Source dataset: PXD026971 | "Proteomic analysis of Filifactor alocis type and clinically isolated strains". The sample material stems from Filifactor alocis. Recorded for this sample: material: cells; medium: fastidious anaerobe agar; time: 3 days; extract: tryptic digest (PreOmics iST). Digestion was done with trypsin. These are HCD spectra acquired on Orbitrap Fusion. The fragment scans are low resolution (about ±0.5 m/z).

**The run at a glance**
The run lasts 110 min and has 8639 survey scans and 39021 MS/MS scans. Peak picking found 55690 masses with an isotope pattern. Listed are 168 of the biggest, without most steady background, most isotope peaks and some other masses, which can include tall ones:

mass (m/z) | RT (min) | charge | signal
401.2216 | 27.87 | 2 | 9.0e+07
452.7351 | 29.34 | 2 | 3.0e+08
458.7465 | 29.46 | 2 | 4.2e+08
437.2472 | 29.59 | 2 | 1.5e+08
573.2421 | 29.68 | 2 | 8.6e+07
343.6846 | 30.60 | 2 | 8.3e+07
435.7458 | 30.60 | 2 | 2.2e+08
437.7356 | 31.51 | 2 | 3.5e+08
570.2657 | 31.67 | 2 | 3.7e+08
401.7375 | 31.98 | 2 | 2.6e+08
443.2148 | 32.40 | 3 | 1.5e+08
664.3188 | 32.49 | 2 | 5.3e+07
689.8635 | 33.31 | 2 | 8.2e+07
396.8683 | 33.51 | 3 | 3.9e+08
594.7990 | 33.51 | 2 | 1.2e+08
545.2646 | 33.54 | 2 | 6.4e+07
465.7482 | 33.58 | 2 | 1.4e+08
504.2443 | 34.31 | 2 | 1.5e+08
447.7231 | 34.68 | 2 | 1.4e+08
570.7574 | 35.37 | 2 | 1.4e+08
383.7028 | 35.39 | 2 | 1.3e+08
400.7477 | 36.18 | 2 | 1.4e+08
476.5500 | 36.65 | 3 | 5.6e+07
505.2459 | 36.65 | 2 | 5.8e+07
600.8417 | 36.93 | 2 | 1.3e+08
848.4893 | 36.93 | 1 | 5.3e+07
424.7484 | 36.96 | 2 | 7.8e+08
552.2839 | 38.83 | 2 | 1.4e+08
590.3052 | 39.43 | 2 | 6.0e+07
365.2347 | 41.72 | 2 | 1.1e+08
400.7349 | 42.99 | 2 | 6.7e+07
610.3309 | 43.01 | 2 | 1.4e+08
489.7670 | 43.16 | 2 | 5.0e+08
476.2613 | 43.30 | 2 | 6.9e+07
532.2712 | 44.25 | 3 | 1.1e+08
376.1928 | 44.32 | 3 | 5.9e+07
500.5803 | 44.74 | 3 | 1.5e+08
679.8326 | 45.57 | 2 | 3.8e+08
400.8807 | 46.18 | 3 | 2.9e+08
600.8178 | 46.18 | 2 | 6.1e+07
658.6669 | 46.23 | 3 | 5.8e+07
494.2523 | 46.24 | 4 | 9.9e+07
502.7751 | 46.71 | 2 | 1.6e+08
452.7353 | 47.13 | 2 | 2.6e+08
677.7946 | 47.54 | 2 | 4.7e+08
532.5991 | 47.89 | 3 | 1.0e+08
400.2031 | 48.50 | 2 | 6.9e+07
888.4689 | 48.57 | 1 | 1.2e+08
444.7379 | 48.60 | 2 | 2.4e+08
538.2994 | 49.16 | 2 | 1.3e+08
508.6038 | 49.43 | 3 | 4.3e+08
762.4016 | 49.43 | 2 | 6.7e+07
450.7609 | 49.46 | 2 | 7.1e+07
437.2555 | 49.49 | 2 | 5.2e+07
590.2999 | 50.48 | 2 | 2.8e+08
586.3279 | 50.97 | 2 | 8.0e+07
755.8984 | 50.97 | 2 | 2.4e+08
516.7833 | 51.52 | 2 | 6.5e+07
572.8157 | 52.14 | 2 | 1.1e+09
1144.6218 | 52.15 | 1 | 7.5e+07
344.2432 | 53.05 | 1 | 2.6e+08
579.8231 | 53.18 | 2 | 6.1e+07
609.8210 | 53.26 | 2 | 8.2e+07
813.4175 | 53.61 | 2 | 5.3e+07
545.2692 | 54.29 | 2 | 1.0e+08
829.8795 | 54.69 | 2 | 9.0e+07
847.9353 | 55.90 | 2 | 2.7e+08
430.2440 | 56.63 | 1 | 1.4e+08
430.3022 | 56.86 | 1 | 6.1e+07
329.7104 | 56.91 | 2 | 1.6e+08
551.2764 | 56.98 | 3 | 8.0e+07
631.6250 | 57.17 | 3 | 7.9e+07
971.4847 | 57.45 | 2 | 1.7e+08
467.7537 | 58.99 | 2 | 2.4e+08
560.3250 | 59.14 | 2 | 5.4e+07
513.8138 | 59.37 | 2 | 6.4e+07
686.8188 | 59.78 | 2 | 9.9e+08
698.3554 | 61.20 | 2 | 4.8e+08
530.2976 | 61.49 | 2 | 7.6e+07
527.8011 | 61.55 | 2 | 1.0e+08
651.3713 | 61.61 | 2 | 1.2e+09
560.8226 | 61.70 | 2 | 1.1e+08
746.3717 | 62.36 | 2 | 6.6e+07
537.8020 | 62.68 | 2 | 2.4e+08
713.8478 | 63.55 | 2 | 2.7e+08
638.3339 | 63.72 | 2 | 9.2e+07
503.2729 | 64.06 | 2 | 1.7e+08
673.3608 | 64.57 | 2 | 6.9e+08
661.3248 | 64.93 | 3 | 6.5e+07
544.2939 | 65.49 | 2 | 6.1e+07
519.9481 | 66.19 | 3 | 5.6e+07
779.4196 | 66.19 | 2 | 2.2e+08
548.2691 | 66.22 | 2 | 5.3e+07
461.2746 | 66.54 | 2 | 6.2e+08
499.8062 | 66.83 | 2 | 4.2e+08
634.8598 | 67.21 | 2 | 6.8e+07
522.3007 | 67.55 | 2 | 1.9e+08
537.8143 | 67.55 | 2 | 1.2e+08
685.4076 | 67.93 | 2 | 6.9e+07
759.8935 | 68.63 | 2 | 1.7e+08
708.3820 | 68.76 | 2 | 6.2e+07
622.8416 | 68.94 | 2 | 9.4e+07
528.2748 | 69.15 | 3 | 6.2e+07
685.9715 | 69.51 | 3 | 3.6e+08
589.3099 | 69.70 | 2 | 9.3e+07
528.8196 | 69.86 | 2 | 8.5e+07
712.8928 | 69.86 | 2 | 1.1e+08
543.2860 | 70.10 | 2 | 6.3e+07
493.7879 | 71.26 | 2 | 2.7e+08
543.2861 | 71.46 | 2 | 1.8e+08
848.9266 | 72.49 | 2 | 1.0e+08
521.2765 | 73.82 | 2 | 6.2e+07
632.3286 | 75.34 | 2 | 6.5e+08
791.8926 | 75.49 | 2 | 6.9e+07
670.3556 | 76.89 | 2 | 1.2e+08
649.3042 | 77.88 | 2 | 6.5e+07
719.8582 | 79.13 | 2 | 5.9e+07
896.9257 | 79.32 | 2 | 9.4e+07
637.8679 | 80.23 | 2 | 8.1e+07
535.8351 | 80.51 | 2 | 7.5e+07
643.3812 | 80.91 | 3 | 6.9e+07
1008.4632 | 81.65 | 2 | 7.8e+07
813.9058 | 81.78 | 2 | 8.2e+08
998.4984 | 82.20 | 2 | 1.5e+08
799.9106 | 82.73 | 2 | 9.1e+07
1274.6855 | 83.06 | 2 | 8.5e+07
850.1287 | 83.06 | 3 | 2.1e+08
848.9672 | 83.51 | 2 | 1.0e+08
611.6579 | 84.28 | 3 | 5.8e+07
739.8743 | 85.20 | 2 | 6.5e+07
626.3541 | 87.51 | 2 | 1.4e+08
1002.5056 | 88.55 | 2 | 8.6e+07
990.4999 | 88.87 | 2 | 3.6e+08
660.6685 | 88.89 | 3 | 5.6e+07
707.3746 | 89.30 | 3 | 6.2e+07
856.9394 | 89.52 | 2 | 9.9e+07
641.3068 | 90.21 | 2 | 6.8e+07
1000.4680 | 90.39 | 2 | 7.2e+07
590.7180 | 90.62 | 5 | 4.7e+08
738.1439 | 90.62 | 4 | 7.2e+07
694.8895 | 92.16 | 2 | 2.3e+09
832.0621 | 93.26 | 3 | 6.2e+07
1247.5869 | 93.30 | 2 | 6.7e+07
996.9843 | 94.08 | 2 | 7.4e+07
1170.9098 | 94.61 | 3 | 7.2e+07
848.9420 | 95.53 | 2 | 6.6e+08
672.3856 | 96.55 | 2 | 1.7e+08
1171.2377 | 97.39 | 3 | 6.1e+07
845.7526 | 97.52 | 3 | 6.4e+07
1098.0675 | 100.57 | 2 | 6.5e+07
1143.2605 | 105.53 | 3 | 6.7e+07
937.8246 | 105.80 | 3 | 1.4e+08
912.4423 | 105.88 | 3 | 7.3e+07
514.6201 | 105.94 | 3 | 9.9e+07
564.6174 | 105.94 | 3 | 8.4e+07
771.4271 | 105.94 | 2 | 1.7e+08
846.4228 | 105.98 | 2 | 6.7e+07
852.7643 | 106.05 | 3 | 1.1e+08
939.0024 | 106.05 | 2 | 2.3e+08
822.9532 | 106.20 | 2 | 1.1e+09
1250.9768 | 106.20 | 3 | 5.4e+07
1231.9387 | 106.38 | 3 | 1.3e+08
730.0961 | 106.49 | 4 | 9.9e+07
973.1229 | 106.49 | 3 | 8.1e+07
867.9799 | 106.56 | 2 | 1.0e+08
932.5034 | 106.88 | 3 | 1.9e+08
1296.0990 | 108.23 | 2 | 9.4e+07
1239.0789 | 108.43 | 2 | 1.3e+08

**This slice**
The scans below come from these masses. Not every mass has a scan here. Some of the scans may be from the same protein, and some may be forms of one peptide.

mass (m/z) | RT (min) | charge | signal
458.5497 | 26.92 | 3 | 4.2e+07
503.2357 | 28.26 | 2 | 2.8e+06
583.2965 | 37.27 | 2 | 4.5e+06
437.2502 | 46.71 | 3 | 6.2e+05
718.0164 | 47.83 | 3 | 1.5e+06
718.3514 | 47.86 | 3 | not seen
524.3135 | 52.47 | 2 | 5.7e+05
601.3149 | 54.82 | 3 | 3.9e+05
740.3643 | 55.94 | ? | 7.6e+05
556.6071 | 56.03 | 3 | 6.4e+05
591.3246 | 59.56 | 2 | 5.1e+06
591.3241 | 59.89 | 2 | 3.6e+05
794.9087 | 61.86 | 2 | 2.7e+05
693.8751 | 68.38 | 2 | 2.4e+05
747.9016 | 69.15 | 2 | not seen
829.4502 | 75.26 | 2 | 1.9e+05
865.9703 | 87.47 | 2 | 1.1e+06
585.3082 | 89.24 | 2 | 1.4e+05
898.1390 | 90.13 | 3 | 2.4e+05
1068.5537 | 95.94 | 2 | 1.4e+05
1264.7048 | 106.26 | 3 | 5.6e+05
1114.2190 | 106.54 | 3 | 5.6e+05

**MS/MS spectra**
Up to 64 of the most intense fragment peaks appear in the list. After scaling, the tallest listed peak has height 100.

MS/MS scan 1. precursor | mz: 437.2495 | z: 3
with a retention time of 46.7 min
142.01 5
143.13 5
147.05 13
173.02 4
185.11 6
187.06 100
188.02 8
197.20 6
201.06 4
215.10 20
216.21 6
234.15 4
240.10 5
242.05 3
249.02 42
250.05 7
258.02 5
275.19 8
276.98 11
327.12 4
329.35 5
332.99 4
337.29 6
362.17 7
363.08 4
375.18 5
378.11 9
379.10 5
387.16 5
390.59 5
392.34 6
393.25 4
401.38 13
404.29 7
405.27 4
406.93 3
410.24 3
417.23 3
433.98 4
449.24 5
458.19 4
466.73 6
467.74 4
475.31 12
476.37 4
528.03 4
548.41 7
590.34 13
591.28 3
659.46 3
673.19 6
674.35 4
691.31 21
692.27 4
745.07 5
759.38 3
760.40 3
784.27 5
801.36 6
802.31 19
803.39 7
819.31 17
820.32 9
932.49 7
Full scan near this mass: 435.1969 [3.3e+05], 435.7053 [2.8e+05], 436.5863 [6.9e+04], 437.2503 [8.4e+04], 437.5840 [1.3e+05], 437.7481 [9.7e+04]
Rank 1: TLYLQTDLSKK (confident, 99%)
Interpreted peaks: 147.05 (y1) | 275.19 (y2) | 362.17 (y3) | 475.31 (y4) | 590.34 (y5) | 691.31 (y6) | 819.31 (y7) | 410.24 (y7 2+) | 932.49 (y8) | 466.73 (y8 2+) | 548.41 (y9 2+) | 215.10 (b2) | 378.11 (b3) | 802.31 (y7-NH3) | 401.38 (y7-H2O 2+) | 187.06 (a2) | 476.37 (y4 iso1) | 591.28 (y5 iso1) | 692.27 (y6 iso1) | 803.39 (y7-NH3 iso1) | 820.32 (y7 iso1)

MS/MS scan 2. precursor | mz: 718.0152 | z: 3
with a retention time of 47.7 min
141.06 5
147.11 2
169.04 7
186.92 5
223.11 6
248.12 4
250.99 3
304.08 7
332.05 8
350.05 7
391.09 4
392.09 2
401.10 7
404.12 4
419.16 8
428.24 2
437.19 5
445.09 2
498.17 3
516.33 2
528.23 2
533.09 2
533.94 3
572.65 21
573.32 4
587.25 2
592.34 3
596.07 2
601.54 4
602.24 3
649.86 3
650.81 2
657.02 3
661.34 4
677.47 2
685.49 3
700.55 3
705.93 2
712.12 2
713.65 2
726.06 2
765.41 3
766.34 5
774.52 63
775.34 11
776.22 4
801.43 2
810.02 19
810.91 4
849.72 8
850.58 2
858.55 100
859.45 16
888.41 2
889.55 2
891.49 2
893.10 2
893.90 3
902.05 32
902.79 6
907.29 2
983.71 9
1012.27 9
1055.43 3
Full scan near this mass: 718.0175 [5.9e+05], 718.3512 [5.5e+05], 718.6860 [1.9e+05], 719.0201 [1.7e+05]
Rank 1: EGYSPAPERGGYLNQEGVTK (confident, 99%)
Interpreted peaks: 248.12 (y2) | 404.12 (y4) | 888.41 (y8) | 774.52 (y14 2+) | 810.02 (y15 2+) | 858.55 (y16 2+) | 572.65 (y16 3+) | 902.05 (y17 2+) | 983.71 (y18 2+) | 1012.27 (y19 2+) | 186.92 (b2) | 350.05 (b3) | 437.19 (b4) | 169.04 (b2-H2O) | 332.05 (b3-H2O) | 419.16 (b4-H2O) | 712.12 (precursor-H2O 3+) | 889.55 (y8 iso1)

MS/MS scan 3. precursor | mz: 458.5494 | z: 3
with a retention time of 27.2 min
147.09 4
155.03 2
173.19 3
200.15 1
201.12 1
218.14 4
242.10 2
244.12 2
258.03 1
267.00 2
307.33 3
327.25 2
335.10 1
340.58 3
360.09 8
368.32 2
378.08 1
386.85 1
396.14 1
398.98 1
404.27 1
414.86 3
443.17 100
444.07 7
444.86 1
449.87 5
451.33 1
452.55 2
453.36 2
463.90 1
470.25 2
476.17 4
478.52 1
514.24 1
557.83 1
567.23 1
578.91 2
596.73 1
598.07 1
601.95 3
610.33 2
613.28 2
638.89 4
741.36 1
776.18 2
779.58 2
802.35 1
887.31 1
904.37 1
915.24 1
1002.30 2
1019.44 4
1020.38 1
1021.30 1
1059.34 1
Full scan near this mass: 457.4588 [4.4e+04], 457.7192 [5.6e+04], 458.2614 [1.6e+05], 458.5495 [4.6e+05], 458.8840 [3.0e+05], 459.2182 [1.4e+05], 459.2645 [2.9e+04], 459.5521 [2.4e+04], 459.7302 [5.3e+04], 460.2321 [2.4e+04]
Rank 1: none found

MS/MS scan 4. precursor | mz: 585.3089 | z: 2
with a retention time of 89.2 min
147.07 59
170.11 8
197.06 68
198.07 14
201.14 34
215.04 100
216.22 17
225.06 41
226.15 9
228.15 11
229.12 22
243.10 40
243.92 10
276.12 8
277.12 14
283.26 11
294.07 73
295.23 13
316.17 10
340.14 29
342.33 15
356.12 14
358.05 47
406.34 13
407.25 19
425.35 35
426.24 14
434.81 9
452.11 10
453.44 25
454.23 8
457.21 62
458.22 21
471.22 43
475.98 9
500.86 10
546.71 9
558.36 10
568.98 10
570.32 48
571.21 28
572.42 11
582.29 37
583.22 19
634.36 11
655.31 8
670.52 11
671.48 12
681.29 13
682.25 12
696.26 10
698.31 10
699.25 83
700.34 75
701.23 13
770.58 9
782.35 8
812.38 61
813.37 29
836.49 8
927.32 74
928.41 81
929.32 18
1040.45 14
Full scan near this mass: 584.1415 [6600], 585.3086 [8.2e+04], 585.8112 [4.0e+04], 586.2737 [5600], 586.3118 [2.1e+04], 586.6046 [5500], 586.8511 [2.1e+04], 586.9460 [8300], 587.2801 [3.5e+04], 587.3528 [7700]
Rank 1: ELDLELYFK (confident, 99%)
Interpreted peaks: 147.07 (y1) | 294.07 (y2) | 457.21 (y3) | 570.32 (y4) | 699.25 (y5) | 812.38 (y6) | 927.32 (y7) | 1040.45 (y8) | 243.10 (b2) | 358.05 (b3) | 471.22 (b4) | 276.12 (y2-H2O) | 277.12 (y2-NH3) | 681.29 (y5-H2O) | 225.06 (b2-H2O) | 340.14 (b3-H2O) | 215.04 (a2) | 458.22 (y3 iso1) | 813.37 (y6 iso1)

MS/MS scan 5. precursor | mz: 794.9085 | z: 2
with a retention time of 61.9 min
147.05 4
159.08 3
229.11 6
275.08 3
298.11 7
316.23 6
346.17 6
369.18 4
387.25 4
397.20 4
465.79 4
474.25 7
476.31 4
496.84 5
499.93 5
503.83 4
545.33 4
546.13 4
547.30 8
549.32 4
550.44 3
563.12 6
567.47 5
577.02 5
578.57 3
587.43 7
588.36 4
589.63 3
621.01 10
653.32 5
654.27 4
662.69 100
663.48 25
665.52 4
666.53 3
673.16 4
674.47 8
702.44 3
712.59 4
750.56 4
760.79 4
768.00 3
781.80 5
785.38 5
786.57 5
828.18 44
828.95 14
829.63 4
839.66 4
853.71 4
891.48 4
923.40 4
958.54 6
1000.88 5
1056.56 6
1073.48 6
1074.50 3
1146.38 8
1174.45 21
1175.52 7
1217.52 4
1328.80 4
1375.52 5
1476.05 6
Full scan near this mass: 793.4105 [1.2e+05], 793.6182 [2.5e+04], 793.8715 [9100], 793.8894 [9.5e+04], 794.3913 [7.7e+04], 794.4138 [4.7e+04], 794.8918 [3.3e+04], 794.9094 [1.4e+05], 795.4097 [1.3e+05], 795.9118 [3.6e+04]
Rank 1: IDSVTDEEILQAQK (confident, 99%)
Interpreted peaks: 147.05 (y1) | 275.08 (y2) | 346.17 (y3) | 474.25 (y4) | 587.43 (y5) | 829.63 (y7) | 958.54 (y8) | 1073.48 (y9) | 1174.45 (y10) | 229.11 (b2) | 316.23 (b3) | 1056.56 (y9-NH3) | 298.11 (b3-H2O) | 397.20 (b4-H2O) | 387.25 (a4) | 1074.50 (y9 iso1) | 1175.52 (y10 iso1)

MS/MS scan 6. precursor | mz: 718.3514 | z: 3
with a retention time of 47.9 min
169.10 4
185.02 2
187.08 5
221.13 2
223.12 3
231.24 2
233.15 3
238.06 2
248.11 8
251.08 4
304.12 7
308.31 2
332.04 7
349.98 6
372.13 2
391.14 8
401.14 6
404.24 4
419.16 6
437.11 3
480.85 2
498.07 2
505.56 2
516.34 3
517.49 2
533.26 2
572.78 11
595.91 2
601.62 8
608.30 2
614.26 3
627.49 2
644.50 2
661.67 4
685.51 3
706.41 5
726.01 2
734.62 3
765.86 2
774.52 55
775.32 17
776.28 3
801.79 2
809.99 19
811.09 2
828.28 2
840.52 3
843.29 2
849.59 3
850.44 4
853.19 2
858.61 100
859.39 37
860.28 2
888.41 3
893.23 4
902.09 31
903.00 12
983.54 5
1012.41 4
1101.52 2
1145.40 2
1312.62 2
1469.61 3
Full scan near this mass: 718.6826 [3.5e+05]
Rank 1: EGYSPAPERGGYLNQEGVTK with an M+1 precursor (confident, 99%)
Interpreted peaks: 248.11 (y2) | 404.24 (y4) | 533.26 (y5) | 888.41 (y8) | 774.52 (y14 2+) | 809.99 (y15 2+) | 858.61 (y16 2+) | 572.78 (y16 3+) | 902.09 (y17 2+) | 601.62 (y17 3+) | 983.54 (y18 2+) | 187.08 (b2) | 349.98 (b3) | 437.11 (b4) | 1101.52 (b11) | 169.10 (b2-H2O) | 332.04 (b3-H2O) | 419.16 (b4-H2O)

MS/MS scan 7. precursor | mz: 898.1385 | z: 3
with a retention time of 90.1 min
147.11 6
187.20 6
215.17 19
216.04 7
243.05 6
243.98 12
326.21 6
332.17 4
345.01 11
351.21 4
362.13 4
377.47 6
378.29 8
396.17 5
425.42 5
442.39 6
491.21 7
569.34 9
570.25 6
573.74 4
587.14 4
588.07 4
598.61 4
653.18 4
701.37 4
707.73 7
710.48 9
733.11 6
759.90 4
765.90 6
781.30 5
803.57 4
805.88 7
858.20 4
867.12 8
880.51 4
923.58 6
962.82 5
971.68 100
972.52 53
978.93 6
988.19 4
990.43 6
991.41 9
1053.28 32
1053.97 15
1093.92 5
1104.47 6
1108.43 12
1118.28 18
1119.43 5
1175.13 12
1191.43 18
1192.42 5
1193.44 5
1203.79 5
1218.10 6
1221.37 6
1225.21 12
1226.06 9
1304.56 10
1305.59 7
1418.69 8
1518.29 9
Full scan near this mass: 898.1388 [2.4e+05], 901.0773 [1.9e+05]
Rank 1: EITNEYPITLVN[Deamidated]SLNPYRIEGQK (likely, 65%); else EITNEYPITLVNSLNPYRIEGQK with an M+1 precursor (unlikely, 10%); else EITNEYPITLVNSLN[Deamidated]PYRIEGQK (unlikely, 5%)
Interpreted peaks (best match): 147.11 (y1) | 332.17 (y3) | 990.43 (y8) | 1104.47 (y9) | 1304.56 (y11) | 653.18 (y11 2+) | 710.48 (y12 2+) | 759.90 (y13 2+) | 867.12 (y15 2+) | 923.58 (y16 2+) | 971.68 (y17 2+) | 1053.28 (y18 2+) | 1118.28 (y19 2+) | 1175.13 (y20 2+) | 243.05 (b2) | 587.14 (b5) | 326.21 (b3-H2O) | 569.34 (b5-H2O) | 215.17 (a2) | 1305.59 (y11 iso1)

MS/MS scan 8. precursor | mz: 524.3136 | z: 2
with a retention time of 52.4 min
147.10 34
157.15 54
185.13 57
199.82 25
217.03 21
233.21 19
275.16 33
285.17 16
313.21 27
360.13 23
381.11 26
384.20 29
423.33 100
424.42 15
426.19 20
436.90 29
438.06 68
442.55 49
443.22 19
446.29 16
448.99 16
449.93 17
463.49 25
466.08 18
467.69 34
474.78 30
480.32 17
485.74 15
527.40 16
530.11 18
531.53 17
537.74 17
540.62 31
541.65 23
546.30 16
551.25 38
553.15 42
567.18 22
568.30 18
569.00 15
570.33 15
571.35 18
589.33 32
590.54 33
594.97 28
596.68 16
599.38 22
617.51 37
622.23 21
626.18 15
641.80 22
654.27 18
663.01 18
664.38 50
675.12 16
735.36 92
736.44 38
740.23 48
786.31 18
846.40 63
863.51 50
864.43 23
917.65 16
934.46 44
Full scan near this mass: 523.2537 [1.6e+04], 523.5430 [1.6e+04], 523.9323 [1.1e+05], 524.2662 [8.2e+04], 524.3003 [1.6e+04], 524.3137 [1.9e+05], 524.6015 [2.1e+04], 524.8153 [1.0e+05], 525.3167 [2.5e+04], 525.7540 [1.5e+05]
Rank 1: LAQALIYGAK (confident, 99%)
Interpreted peaks: 147.10 (y1) | 275.16 (y3) | 551.25 (y5) | 664.38 (y6) | 735.36 (y7) | 863.51 (y8) | 934.46 (y9) | 467.69 (y9 2+) | 185.13 (b2) | 313.21 (b3) | 384.20 (b4) | 480.32 (b5-NH3) | 157.15 (a2) | 285.17 (a3) | 736.44 (y7 iso1) | 864.43 (y8 iso1)

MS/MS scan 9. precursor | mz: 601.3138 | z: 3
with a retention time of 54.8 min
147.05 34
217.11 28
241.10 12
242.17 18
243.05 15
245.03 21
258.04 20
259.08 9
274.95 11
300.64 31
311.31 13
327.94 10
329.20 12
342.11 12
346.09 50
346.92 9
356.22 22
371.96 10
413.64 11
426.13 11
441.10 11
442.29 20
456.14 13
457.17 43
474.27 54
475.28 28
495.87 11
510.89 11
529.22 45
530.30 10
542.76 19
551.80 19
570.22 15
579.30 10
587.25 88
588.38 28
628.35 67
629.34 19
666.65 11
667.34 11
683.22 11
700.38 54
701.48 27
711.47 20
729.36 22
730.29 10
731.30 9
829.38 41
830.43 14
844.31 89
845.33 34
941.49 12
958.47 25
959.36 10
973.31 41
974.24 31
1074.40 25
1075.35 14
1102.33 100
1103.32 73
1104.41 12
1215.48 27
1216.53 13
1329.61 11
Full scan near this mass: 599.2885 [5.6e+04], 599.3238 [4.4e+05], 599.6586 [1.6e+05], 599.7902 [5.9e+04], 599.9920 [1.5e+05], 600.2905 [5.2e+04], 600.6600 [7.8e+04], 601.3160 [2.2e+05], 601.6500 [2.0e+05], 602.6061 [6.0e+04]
Against scan 5, the neutral mass is about 213.12 Da heavier. Recurring here: that scan's y1, y2, y3, y4, y5, y7 and y8. Moved by the same mass: that scan's b2 to 442.29 (b4 here), b3 to 529.22 (b5 here).
Rank 1: GRIDSVTDEEILQAQK (confident, 99%)
Interpreted peaks: 147.05 (y1) | 274.95 (y2) | 346.09 (y3) | 474.27 (y4) | 587.25 (y5) | 700.38 (y6) | 829.38 (y7) | 958.47 (y8) | 442.29 (b4) | 529.22 (b5) | 628.35 (b6) | 729.36 (b7) | 844.31 (b8) | 973.31 (b9) | 1102.33 (b10) | 551.80 (b10 2+) | 1215.48 (b11) | 258.04 (y2-NH3) | 456.14 (y4-H2O) | 457.17 (y4-NH3) | 570.22 (y5-NH3) | 413.64 (b8-H2O 2+) | 542.76 (b10-H2O 2+) | 530.30 (b5 iso1) | 588.38 (y5 iso1) | 629.34 (b6 iso1) | 701.48 (y6 iso1) | 730.29 (b7 iso1) | 830.43 (y7 iso1) | 845.33 (b8 iso1) | 959.36 (y8 iso1) | 974.24 (b9 iso1) | 1103.32 (b10 iso1) | 1216.53 (b11 iso1)

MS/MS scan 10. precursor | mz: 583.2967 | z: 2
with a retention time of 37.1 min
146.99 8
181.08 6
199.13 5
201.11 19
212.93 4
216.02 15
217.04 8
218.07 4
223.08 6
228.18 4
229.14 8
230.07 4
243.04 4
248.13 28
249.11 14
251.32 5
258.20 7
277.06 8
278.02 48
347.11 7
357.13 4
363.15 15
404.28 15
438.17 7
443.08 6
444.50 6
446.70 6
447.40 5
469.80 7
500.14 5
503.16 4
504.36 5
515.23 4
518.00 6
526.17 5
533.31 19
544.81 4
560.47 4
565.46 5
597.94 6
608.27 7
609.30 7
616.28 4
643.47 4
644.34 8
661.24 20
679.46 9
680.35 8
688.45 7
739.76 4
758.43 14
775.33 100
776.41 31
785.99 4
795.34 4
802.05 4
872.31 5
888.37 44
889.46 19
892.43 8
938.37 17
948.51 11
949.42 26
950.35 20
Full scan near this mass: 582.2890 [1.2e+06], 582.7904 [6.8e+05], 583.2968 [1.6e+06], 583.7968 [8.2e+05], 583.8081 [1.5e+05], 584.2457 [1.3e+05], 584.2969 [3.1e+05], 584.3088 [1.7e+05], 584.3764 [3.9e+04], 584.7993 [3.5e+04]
Compared with scan 2, the neutral mass is about 986.44 Da lighter. Shared peaks include scan 2's y2, y4 and y8.
Rank 1: GGYLNQEGVTK (confident, 99%)
Interpreted peaks: 146.99 (y1) | 248.13 (y2) | 347.11 (y3) | 404.28 (y4) | 533.31 (y5) | 661.24 (y6) | 775.33 (y7) | 888.37 (y8) | 526.17 (y9 2+) | 278.02 (b3) | 515.23 (y5-H2O) | 644.34 (y6-NH3) | 616.28 (b6-NH3) | 363.15 (a4) | 776.41 (y7 iso1) | 889.46 (y8 iso1)

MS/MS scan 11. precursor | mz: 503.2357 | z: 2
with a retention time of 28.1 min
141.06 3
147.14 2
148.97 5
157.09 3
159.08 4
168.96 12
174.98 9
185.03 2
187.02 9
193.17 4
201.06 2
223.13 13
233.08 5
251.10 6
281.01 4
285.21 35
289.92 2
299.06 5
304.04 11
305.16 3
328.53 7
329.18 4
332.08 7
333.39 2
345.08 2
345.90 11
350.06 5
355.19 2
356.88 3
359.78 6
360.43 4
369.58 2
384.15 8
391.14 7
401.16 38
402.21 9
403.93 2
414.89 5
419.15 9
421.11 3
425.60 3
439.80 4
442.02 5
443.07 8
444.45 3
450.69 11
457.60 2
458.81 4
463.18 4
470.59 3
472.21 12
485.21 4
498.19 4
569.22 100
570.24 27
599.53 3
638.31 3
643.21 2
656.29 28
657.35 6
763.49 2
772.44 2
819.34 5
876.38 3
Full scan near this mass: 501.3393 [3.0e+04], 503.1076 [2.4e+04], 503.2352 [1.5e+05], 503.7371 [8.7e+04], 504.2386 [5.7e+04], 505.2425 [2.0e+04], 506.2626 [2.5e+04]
Relative to scan 2, the neutral mass is about 1146.57 Da lighter. The peaks in common include scan 2's b2 and b3. Moved by the same mass, divided by the ion's charge: scan 2's y16 2+ to 285.21 (y5 2+ here).
Rank 1: EGYSPAPER (confident, 99%)
Interpreted peaks: 174.98 (y1) | 304.04 (y2) | 401.16 (y3) | 472.21 (y4) | 569.22 (y5) | 285.21 (y5 2+) | 656.29 (y6) | 819.34 (y7) | 876.38 (y8) | 187.02 (b2) | 350.06 (b3) | 157.09 (y1-H2O) | 384.15 (y3-NH3) | 638.31 (y6-H2O) | 168.96 (b2-H2O) | 332.08 (b3-H2O) | 419.15 (b4-H2O) | 159.08 (a2) | 402.21 (y3 iso1) | 570.24 (y5 iso1) | 657.35 (y6 iso1)

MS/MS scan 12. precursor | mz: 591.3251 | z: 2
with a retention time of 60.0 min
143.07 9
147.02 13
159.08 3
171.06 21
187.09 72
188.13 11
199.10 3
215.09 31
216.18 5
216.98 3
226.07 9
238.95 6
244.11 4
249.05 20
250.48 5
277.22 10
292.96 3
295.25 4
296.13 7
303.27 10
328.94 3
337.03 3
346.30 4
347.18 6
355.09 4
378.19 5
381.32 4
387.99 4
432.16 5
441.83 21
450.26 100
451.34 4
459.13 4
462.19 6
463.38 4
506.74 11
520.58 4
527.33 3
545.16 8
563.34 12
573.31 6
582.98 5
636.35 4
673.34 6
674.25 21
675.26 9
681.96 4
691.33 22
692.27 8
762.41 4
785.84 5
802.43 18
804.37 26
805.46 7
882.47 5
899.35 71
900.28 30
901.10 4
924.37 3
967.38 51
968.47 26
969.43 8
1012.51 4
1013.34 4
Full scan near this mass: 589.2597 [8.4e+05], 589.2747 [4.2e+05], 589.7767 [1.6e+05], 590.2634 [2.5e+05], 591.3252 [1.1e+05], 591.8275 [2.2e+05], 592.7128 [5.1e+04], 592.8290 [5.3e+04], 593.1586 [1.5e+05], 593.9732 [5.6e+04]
Against scan 1, the neutral mass is about 128.09 Da lighter. Shared peaks include that scan's b2, b3 and y1. Shifted by that mass, divided by the ion's charge: that scan's y4 to 347.18 (y3 here), y5 to 462.19 (y4 here), y6 to 563.34 (y5 here), y7 to 691.33 (y6 here), y7 2+ to 346.30 (y6 2+ here).
Rank 1: TLYLQTDLSK (confident, 99%)
Interpreted peaks: 147.02 (y1) | 347.18 (y3) | 462.19 (y4) | 563.34 (y5) | 691.33 (y6) | 346.30 (y6 2+) | 804.37 (y7) | 967.38 (y8) | 215.09 (b2) | 378.19 (b3) | 545.16 (y5-H2O) | 673.34 (y6-H2O) | 674.25 (y6-NH3) | 187.09 (a2) | 675.26 (y6-NH3 iso1) | 692.27 (y6 iso1) | 805.46 (y7 iso1) | 968.47 (y8 iso1)

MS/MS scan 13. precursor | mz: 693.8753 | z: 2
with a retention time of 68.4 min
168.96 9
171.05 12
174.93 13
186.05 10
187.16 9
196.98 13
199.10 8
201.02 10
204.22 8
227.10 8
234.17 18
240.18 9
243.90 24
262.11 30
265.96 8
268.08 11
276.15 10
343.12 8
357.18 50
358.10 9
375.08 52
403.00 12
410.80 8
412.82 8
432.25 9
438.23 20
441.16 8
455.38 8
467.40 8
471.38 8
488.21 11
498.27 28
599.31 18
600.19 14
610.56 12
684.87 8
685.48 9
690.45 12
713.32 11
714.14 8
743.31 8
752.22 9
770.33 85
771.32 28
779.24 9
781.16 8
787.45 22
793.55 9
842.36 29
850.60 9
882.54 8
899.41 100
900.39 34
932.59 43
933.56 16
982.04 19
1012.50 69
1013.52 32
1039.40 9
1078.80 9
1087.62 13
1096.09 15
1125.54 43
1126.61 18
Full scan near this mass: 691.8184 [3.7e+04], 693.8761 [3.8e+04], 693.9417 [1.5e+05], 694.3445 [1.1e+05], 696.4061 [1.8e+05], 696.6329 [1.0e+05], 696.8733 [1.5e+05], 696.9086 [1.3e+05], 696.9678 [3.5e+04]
Rank 1: C[Carbamidomethyl]TLLEGNTPLIR (confident, 99%)
Interpreted peaks: 174.93 (y1) | 498.27 (y4) | 599.31 (y5) | 713.32 (y6) | 770.33 (y7) | 899.41 (y8) | 1012.50 (y9) | 1125.54 (y10) | 262.11 (b2) | 375.08 (b3) | 488.21 (b4) | 882.54 (y8-NH3) | 243.90 (b2-H2O) | 357.18 (y6 2+ or b3-H2O) | 684.87 (precursor-H2O 2+) | 771.32 (y7 iso1) | 900.39 (y8 iso1) | 1013.52 (y9 iso1) | 1126.61 (y10 iso1)

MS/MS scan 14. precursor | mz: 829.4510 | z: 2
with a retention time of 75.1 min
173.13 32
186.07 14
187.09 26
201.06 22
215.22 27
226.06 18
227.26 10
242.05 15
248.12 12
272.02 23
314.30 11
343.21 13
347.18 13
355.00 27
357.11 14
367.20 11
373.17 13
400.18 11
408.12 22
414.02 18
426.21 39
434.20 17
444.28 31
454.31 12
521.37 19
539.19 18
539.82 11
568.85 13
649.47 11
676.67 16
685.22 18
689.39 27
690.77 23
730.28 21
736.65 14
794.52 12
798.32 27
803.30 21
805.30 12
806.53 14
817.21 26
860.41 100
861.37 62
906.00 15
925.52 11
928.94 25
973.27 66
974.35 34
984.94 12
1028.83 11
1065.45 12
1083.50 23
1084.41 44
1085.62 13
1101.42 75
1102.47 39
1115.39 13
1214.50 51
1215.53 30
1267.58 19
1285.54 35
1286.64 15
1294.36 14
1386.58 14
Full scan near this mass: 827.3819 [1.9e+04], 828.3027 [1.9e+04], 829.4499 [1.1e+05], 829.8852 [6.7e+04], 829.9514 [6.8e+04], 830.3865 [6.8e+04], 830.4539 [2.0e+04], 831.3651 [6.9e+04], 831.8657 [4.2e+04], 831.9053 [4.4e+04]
Rank 1: TVATAIQIGNPASWTK (confident, 99%)
Interpreted peaks: 248.12 (y2) | 434.20 (y3) | 803.30 (y7) | 860.41 (y8) | 973.27 (y9) | 1101.42 (y10) | 1214.50 (y11) | 1285.54 (y12) | 1386.58 (y13) | 201.06 (b2) | 272.02 (b3) | 373.17 (b4) | 444.28 (b5) | 685.22 (b7) | 798.32 (b8) | 1084.41 (y10-NH3) | 1267.58 (y12-H2O) | 355.00 (b4-H2O) | 426.21 (b5-H2O) | 539.19 (b6-H2O) | 173.13 (a2) | 861.37 (y8 iso1) | 974.35 (y9 iso1) | 1102.47 (y10 iso1) | 1215.53 (y11 iso1) | 1286.64 (y12 iso1)

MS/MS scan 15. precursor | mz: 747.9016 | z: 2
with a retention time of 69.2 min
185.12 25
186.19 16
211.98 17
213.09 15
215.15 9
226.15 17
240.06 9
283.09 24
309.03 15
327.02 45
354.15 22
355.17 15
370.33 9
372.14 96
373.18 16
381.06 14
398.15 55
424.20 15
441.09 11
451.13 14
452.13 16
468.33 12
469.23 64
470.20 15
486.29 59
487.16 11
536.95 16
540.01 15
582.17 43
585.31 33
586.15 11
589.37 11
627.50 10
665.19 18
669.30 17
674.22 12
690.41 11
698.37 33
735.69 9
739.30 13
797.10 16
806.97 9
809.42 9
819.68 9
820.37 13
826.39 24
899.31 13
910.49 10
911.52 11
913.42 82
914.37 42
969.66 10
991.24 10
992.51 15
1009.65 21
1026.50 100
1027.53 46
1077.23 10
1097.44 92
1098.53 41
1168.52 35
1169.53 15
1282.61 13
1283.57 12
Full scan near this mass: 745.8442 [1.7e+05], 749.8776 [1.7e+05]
Rank 1: DPNAALSQIVNPQK (confident, 99%)
Interpreted peaks: 372.14 (y3) | 486.29 (y4) | 585.31 (y5) | 698.37 (y6) | 826.39 (y7) | 913.42 (y8) | 1026.50 (y9) | 1097.44 (y10) | 1168.52 (y11) | 1282.61 (y12) | 690.41 (y13 2+) | 327.02 (b3) | 398.15 (b4) | 469.23 (b5) | 582.17 (b6) | 669.30 (b7) | 910.49 (b9) | 354.15 (y3-H2O) | 809.42 (y7-NH3) | 309.03 (b3-H2O) | 381.06 (b4-NH3) | 451.13 (b5-H2O) | 452.13 (b5-NH3) | 992.51 (b10-NH3) | 185.12 (a2) | 441.09 (a5) | 373.18 (y3 iso1) | 470.20 (b5 iso1) | 487.16 (y4 iso1) | 586.15 (y5 iso1) | 914.37 (y8 iso1) | 1027.53 (y9 iso1) | 1098.53 (y10 iso1) | 1169.53 (y11 iso1) | 1283.57 (y12 iso1)

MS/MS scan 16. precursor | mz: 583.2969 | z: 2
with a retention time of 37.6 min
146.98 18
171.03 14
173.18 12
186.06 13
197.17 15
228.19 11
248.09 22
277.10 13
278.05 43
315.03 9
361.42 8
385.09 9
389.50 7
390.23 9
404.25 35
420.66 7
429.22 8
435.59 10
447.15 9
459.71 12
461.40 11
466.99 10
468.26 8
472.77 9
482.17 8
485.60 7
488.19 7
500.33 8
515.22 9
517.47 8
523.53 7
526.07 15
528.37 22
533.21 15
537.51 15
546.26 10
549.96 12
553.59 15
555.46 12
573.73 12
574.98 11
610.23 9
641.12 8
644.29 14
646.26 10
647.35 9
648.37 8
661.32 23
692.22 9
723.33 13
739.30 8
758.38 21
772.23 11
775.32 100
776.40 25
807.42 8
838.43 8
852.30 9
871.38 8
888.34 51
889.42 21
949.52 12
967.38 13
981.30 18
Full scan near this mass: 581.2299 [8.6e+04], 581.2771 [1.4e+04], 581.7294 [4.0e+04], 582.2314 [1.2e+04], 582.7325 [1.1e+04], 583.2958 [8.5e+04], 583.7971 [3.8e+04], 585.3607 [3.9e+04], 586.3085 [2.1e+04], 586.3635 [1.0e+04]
The same precursor as scan 10 and at about the same time. Recurring here: scan 10's b3, y1, y2, y4, y5, y6, y7 and y8.
Rank 1: GGYLNQEGVTK (confident, 99%)
Interpreted peaks: 146.98 (y1) | 248.09 (y2) | 404.25 (y4) | 533.21 (y5) | 661.32 (y6) | 775.32 (y7) | 888.34 (y8) | 278.05 (b3) | 515.22 (y5-H2O) | 644.29 (y6-NH3) | 871.38 (y8-NH3) | 488.19 (b5-NH3) | 776.40 (y7 iso1) | 889.42 (y8 iso1)

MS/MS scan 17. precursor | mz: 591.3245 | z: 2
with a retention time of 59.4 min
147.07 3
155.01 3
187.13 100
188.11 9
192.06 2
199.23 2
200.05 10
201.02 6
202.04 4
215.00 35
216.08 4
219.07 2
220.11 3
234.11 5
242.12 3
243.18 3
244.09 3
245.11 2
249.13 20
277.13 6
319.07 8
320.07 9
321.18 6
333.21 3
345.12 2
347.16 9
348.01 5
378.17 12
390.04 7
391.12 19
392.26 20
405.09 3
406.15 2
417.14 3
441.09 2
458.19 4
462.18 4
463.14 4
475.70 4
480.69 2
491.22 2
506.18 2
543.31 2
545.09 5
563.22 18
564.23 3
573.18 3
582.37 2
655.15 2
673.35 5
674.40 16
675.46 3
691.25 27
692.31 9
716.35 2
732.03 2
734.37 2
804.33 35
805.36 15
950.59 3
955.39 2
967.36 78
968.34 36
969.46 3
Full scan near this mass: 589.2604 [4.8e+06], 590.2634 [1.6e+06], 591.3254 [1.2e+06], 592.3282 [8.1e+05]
Same precursor as scan 12. Recurring here: scan 12's b3, y1, y3, y4, y5, y6, y7 and y8.
Rank 1: TLYLQTDLSK (confident, 99%)
Interpreted peaks: 147.07 (y1) | 234.11 (y2) | 347.16 (y3) | 462.18 (y4) | 563.22 (y5) | 691.25 (y6) | 804.33 (y7) | 967.36 (y8) | 215.00 (b2) | 378.17 (b3) | 491.22 (b4) | 673.35 (y6-H2O) | 187.13 (a2) | 582.37 (precursor-H2O 2+) | 564.23 (y5 iso1) | 692.31 (y6 iso1) | 805.36 (y7 iso1) | 968.34 (y8 iso1)

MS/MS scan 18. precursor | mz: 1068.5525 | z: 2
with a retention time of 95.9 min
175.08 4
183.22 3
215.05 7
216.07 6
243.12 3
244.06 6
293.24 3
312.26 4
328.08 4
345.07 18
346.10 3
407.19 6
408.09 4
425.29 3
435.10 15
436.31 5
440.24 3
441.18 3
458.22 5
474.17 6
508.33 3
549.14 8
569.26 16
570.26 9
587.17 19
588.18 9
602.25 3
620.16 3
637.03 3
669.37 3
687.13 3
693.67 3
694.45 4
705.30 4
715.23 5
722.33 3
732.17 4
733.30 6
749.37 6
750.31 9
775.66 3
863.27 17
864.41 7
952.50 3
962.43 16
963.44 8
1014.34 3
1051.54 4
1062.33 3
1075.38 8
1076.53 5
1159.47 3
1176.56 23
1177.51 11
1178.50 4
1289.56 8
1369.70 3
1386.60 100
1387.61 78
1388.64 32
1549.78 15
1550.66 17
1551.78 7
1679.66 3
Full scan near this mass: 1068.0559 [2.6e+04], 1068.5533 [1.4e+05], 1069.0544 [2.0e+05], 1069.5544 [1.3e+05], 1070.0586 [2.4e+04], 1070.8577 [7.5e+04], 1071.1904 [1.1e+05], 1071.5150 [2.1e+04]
Rank 1: EITNEYPITLVNSLNPYR (confident, 99%)
Interpreted peaks: 175.08 (y1) | 435.10 (y3) | 549.14 (y4) | 749.37 (y6) | 863.27 (y7) | 962.43 (y8) | 1075.38 (y9) | 1176.56 (y10) | 1289.56 (y11) | 1386.60 (y12) | 1549.78 (y13) | 243.12 (b2) | 458.22 (b4) | 587.17 (b5) | 750.31 (b6) | 1159.47 (y10-NH3) | 440.24 (b4-H2O) | 441.18 (b4-NH3) | 569.26 (b5-H2O) | 732.17 (b6-H2O) | 733.30 (b6-NH3) | 215.05 (a2) | 722.33 (a6) | 588.18 (b5 iso1) | 864.41 (y7 iso1) | 963.44 (y8 iso1) | 1076.53 (y9 iso1) | 1177.51 (y10 iso1) | 1550.66 (y13 iso1)

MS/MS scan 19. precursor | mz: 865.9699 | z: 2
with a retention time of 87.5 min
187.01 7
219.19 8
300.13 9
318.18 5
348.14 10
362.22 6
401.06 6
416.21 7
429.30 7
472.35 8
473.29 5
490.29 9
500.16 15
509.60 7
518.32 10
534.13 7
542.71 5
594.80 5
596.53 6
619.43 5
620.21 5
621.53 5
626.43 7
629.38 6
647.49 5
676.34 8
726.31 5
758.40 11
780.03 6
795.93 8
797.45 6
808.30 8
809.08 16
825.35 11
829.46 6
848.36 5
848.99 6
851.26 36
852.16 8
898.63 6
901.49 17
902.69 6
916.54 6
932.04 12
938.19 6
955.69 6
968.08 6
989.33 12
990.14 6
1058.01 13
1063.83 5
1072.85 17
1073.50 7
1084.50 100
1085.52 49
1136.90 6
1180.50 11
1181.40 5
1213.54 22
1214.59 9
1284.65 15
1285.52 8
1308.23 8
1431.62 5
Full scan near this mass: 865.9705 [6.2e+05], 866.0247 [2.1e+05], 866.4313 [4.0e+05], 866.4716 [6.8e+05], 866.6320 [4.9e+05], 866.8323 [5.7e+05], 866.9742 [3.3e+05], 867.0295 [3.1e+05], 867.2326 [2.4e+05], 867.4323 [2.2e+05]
Rank 1: EGIFAEPASAASLAGVIK (confident, 99%)
Interpreted peaks: 416.21 (y4) | 758.40 (y8) | 829.46 (y9) | 916.54 (y10) | 1084.50 (y12) | 542.71 (y12 2+) | 1213.54 (y13) | 1284.65 (y14) | 1431.62 (y15) | 187.01 (b2) | 300.13 (b3) | 518.32 (b5) | 429.30 (b4-H2O) | 500.16 (b5-H2O) | 629.38 (b6-H2O) | 726.31 (b7-H2O) | 797.45 (b8-H2O) | 490.29 (a5) | 619.43 (a6) | 1085.52 (y12 iso1) | 1214.59 (y13 iso1) | 1285.52 (y14 iso1)

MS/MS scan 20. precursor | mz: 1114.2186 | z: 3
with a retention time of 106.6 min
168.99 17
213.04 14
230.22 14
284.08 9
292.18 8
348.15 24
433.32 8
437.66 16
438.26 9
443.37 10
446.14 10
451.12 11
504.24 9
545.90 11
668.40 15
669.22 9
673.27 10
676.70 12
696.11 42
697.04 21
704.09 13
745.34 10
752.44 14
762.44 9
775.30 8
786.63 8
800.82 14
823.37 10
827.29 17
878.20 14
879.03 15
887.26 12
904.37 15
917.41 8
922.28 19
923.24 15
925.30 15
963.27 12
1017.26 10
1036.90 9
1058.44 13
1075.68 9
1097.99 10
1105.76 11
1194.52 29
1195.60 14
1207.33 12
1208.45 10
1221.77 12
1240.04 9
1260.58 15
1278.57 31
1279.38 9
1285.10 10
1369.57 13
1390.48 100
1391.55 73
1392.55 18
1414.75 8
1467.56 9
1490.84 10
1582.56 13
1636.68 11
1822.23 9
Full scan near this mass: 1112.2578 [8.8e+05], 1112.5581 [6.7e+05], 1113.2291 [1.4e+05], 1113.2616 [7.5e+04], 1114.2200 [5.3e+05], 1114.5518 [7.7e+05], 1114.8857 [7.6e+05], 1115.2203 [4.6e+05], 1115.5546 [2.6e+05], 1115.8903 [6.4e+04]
Rank 1: TGAYEVSDVLGDAPDYLAIPVGNAGNITAYWK (probable, 90%)
Interpreted peaks: 284.08 (y4 2+) | 668.40 (y5) | 1194.52 (y11) | 1390.48 (y13) | 696.11 (y13 2+) | 752.44 (y14 2+) | 230.22 (b3) | 823.37 (b8) | 922.28 (b9) | 1207.33 (b12) | 1278.57 (b13) | 827.29 (b16 2+) | 504.24 (b5-H2O) | 904.37 (b9-H2O) | 1260.58 (b13-H2O) | 1195.60 (y11 iso1) | 1208.45 (b12 iso1) | 1279.38 (b13 iso1) | 1391.55 (y13 iso1)

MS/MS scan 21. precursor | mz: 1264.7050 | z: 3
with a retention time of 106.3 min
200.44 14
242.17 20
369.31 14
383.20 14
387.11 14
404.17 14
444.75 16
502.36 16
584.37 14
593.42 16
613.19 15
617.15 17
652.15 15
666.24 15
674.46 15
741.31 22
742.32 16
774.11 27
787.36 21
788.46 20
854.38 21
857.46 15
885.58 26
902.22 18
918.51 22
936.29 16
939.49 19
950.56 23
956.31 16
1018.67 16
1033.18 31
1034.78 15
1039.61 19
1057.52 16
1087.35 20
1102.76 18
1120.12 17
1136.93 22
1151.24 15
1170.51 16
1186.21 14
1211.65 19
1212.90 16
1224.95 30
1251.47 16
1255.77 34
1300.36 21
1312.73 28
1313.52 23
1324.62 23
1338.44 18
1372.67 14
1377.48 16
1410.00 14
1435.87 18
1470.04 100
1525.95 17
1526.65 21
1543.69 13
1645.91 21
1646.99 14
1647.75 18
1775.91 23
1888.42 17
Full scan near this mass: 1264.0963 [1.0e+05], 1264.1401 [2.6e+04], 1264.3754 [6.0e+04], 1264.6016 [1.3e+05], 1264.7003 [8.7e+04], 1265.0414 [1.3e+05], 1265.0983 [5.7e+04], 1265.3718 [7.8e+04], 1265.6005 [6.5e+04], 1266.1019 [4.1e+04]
Rank 1: IQIGSEILDAQAEQAFIEAGKPVIVIGVEGSQLIVR with an M+1 precursor (unlikely, 30%)
Interpreted peaks: 387.11 (y3) | 1057.52 (y10) | 1170.51 (y11) | 918.51 (y18 2+) | 1312.73 (y25 2+) | 1525.95 (y29 2+) | 1775.91 (y34 2+) | 242.17 (b2) | 741.31 (b7) | 854.38 (b8) | 1039.61 (y20 2+ or y10-H2O)

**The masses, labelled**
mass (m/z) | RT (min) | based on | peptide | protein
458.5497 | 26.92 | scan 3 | unassigned | -
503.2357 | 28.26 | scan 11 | EGYSPAPER | Nodulation efficiency protein D (D6GTG2)
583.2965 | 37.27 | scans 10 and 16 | GGYLNQEGVTK | Nodulation efficiency protein D (D6GTG2)
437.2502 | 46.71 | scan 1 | TLYLQTDLSKK | Nodulation efficiency protein D (D6GTG2)
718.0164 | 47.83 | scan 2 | EGYSPAPERGGYLNQEGVTK | Nodulation efficiency protein D (D6GTG2)
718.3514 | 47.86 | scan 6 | EGYSPAPERGGYLNQEGVTK with an M+1 precursor | Nodulation efficiency protein D (D6GTG2)
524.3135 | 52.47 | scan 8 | LAQALIYGAK | thrC
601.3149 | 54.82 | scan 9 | GRIDSVTDEEILQAQK | thrC
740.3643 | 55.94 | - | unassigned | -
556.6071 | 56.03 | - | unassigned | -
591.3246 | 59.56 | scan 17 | TLYLQTDLSK | Nodulation efficiency protein D (D6GTG2)
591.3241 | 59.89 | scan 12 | TLYLQTDLSK | Nodulation efficiency protein D (D6GTG2)
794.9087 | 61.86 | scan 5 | IDSVTDEEILQAQK | thrC
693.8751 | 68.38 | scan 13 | C[Carbamidomethyl]TLLEGNTPLIR | thrC
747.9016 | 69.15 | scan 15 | DPNAALSQIVNPQK | thrC
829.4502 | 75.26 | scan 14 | TVATAIQIGNPASWTK | thrC
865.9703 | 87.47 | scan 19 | EGIFAEPASAASLAGVIK | thrC
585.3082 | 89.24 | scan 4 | ELDLELYFK | thrC
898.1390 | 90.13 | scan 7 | EITNEYPITLVN[Deamidated]SLNPYRIEGQK (modification uncertain) | thrC
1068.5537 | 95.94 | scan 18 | EITNEYPITLVNSLNPYR | thrC
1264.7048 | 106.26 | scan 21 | IQIGSEILDAQAEQAFIEAGKPVIVIGVEGSQLIVR with an M+1 precursor (only a guess) | Nodulation efficiency protein D (D6GTG2), if the peptide is right
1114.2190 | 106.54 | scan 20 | TGAYEVSDVLGDAPDYLAIPVGNAGNITAYWK | thrC

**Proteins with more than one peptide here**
- Scans 1, 2, 6, 10, 11, 12, 16 and 17: 5 peptides of Nodulation efficiency protein D (HMPREF0389_01400, D6GTG2). These scans cover residues 100-130 of its 177 residues. Scan 21 may belong here too.
- Scans 4, 5, 7, 8, 9, 13, 14, 15, 18, 19 and 20: 11 peptides of Threonine synthase (thrC, D6GPY9). These scans cover residues 23-34, 41-49, 116-125, 142-196, 235-250, 260-275, 281-298 and 322-335 of its 350 residues.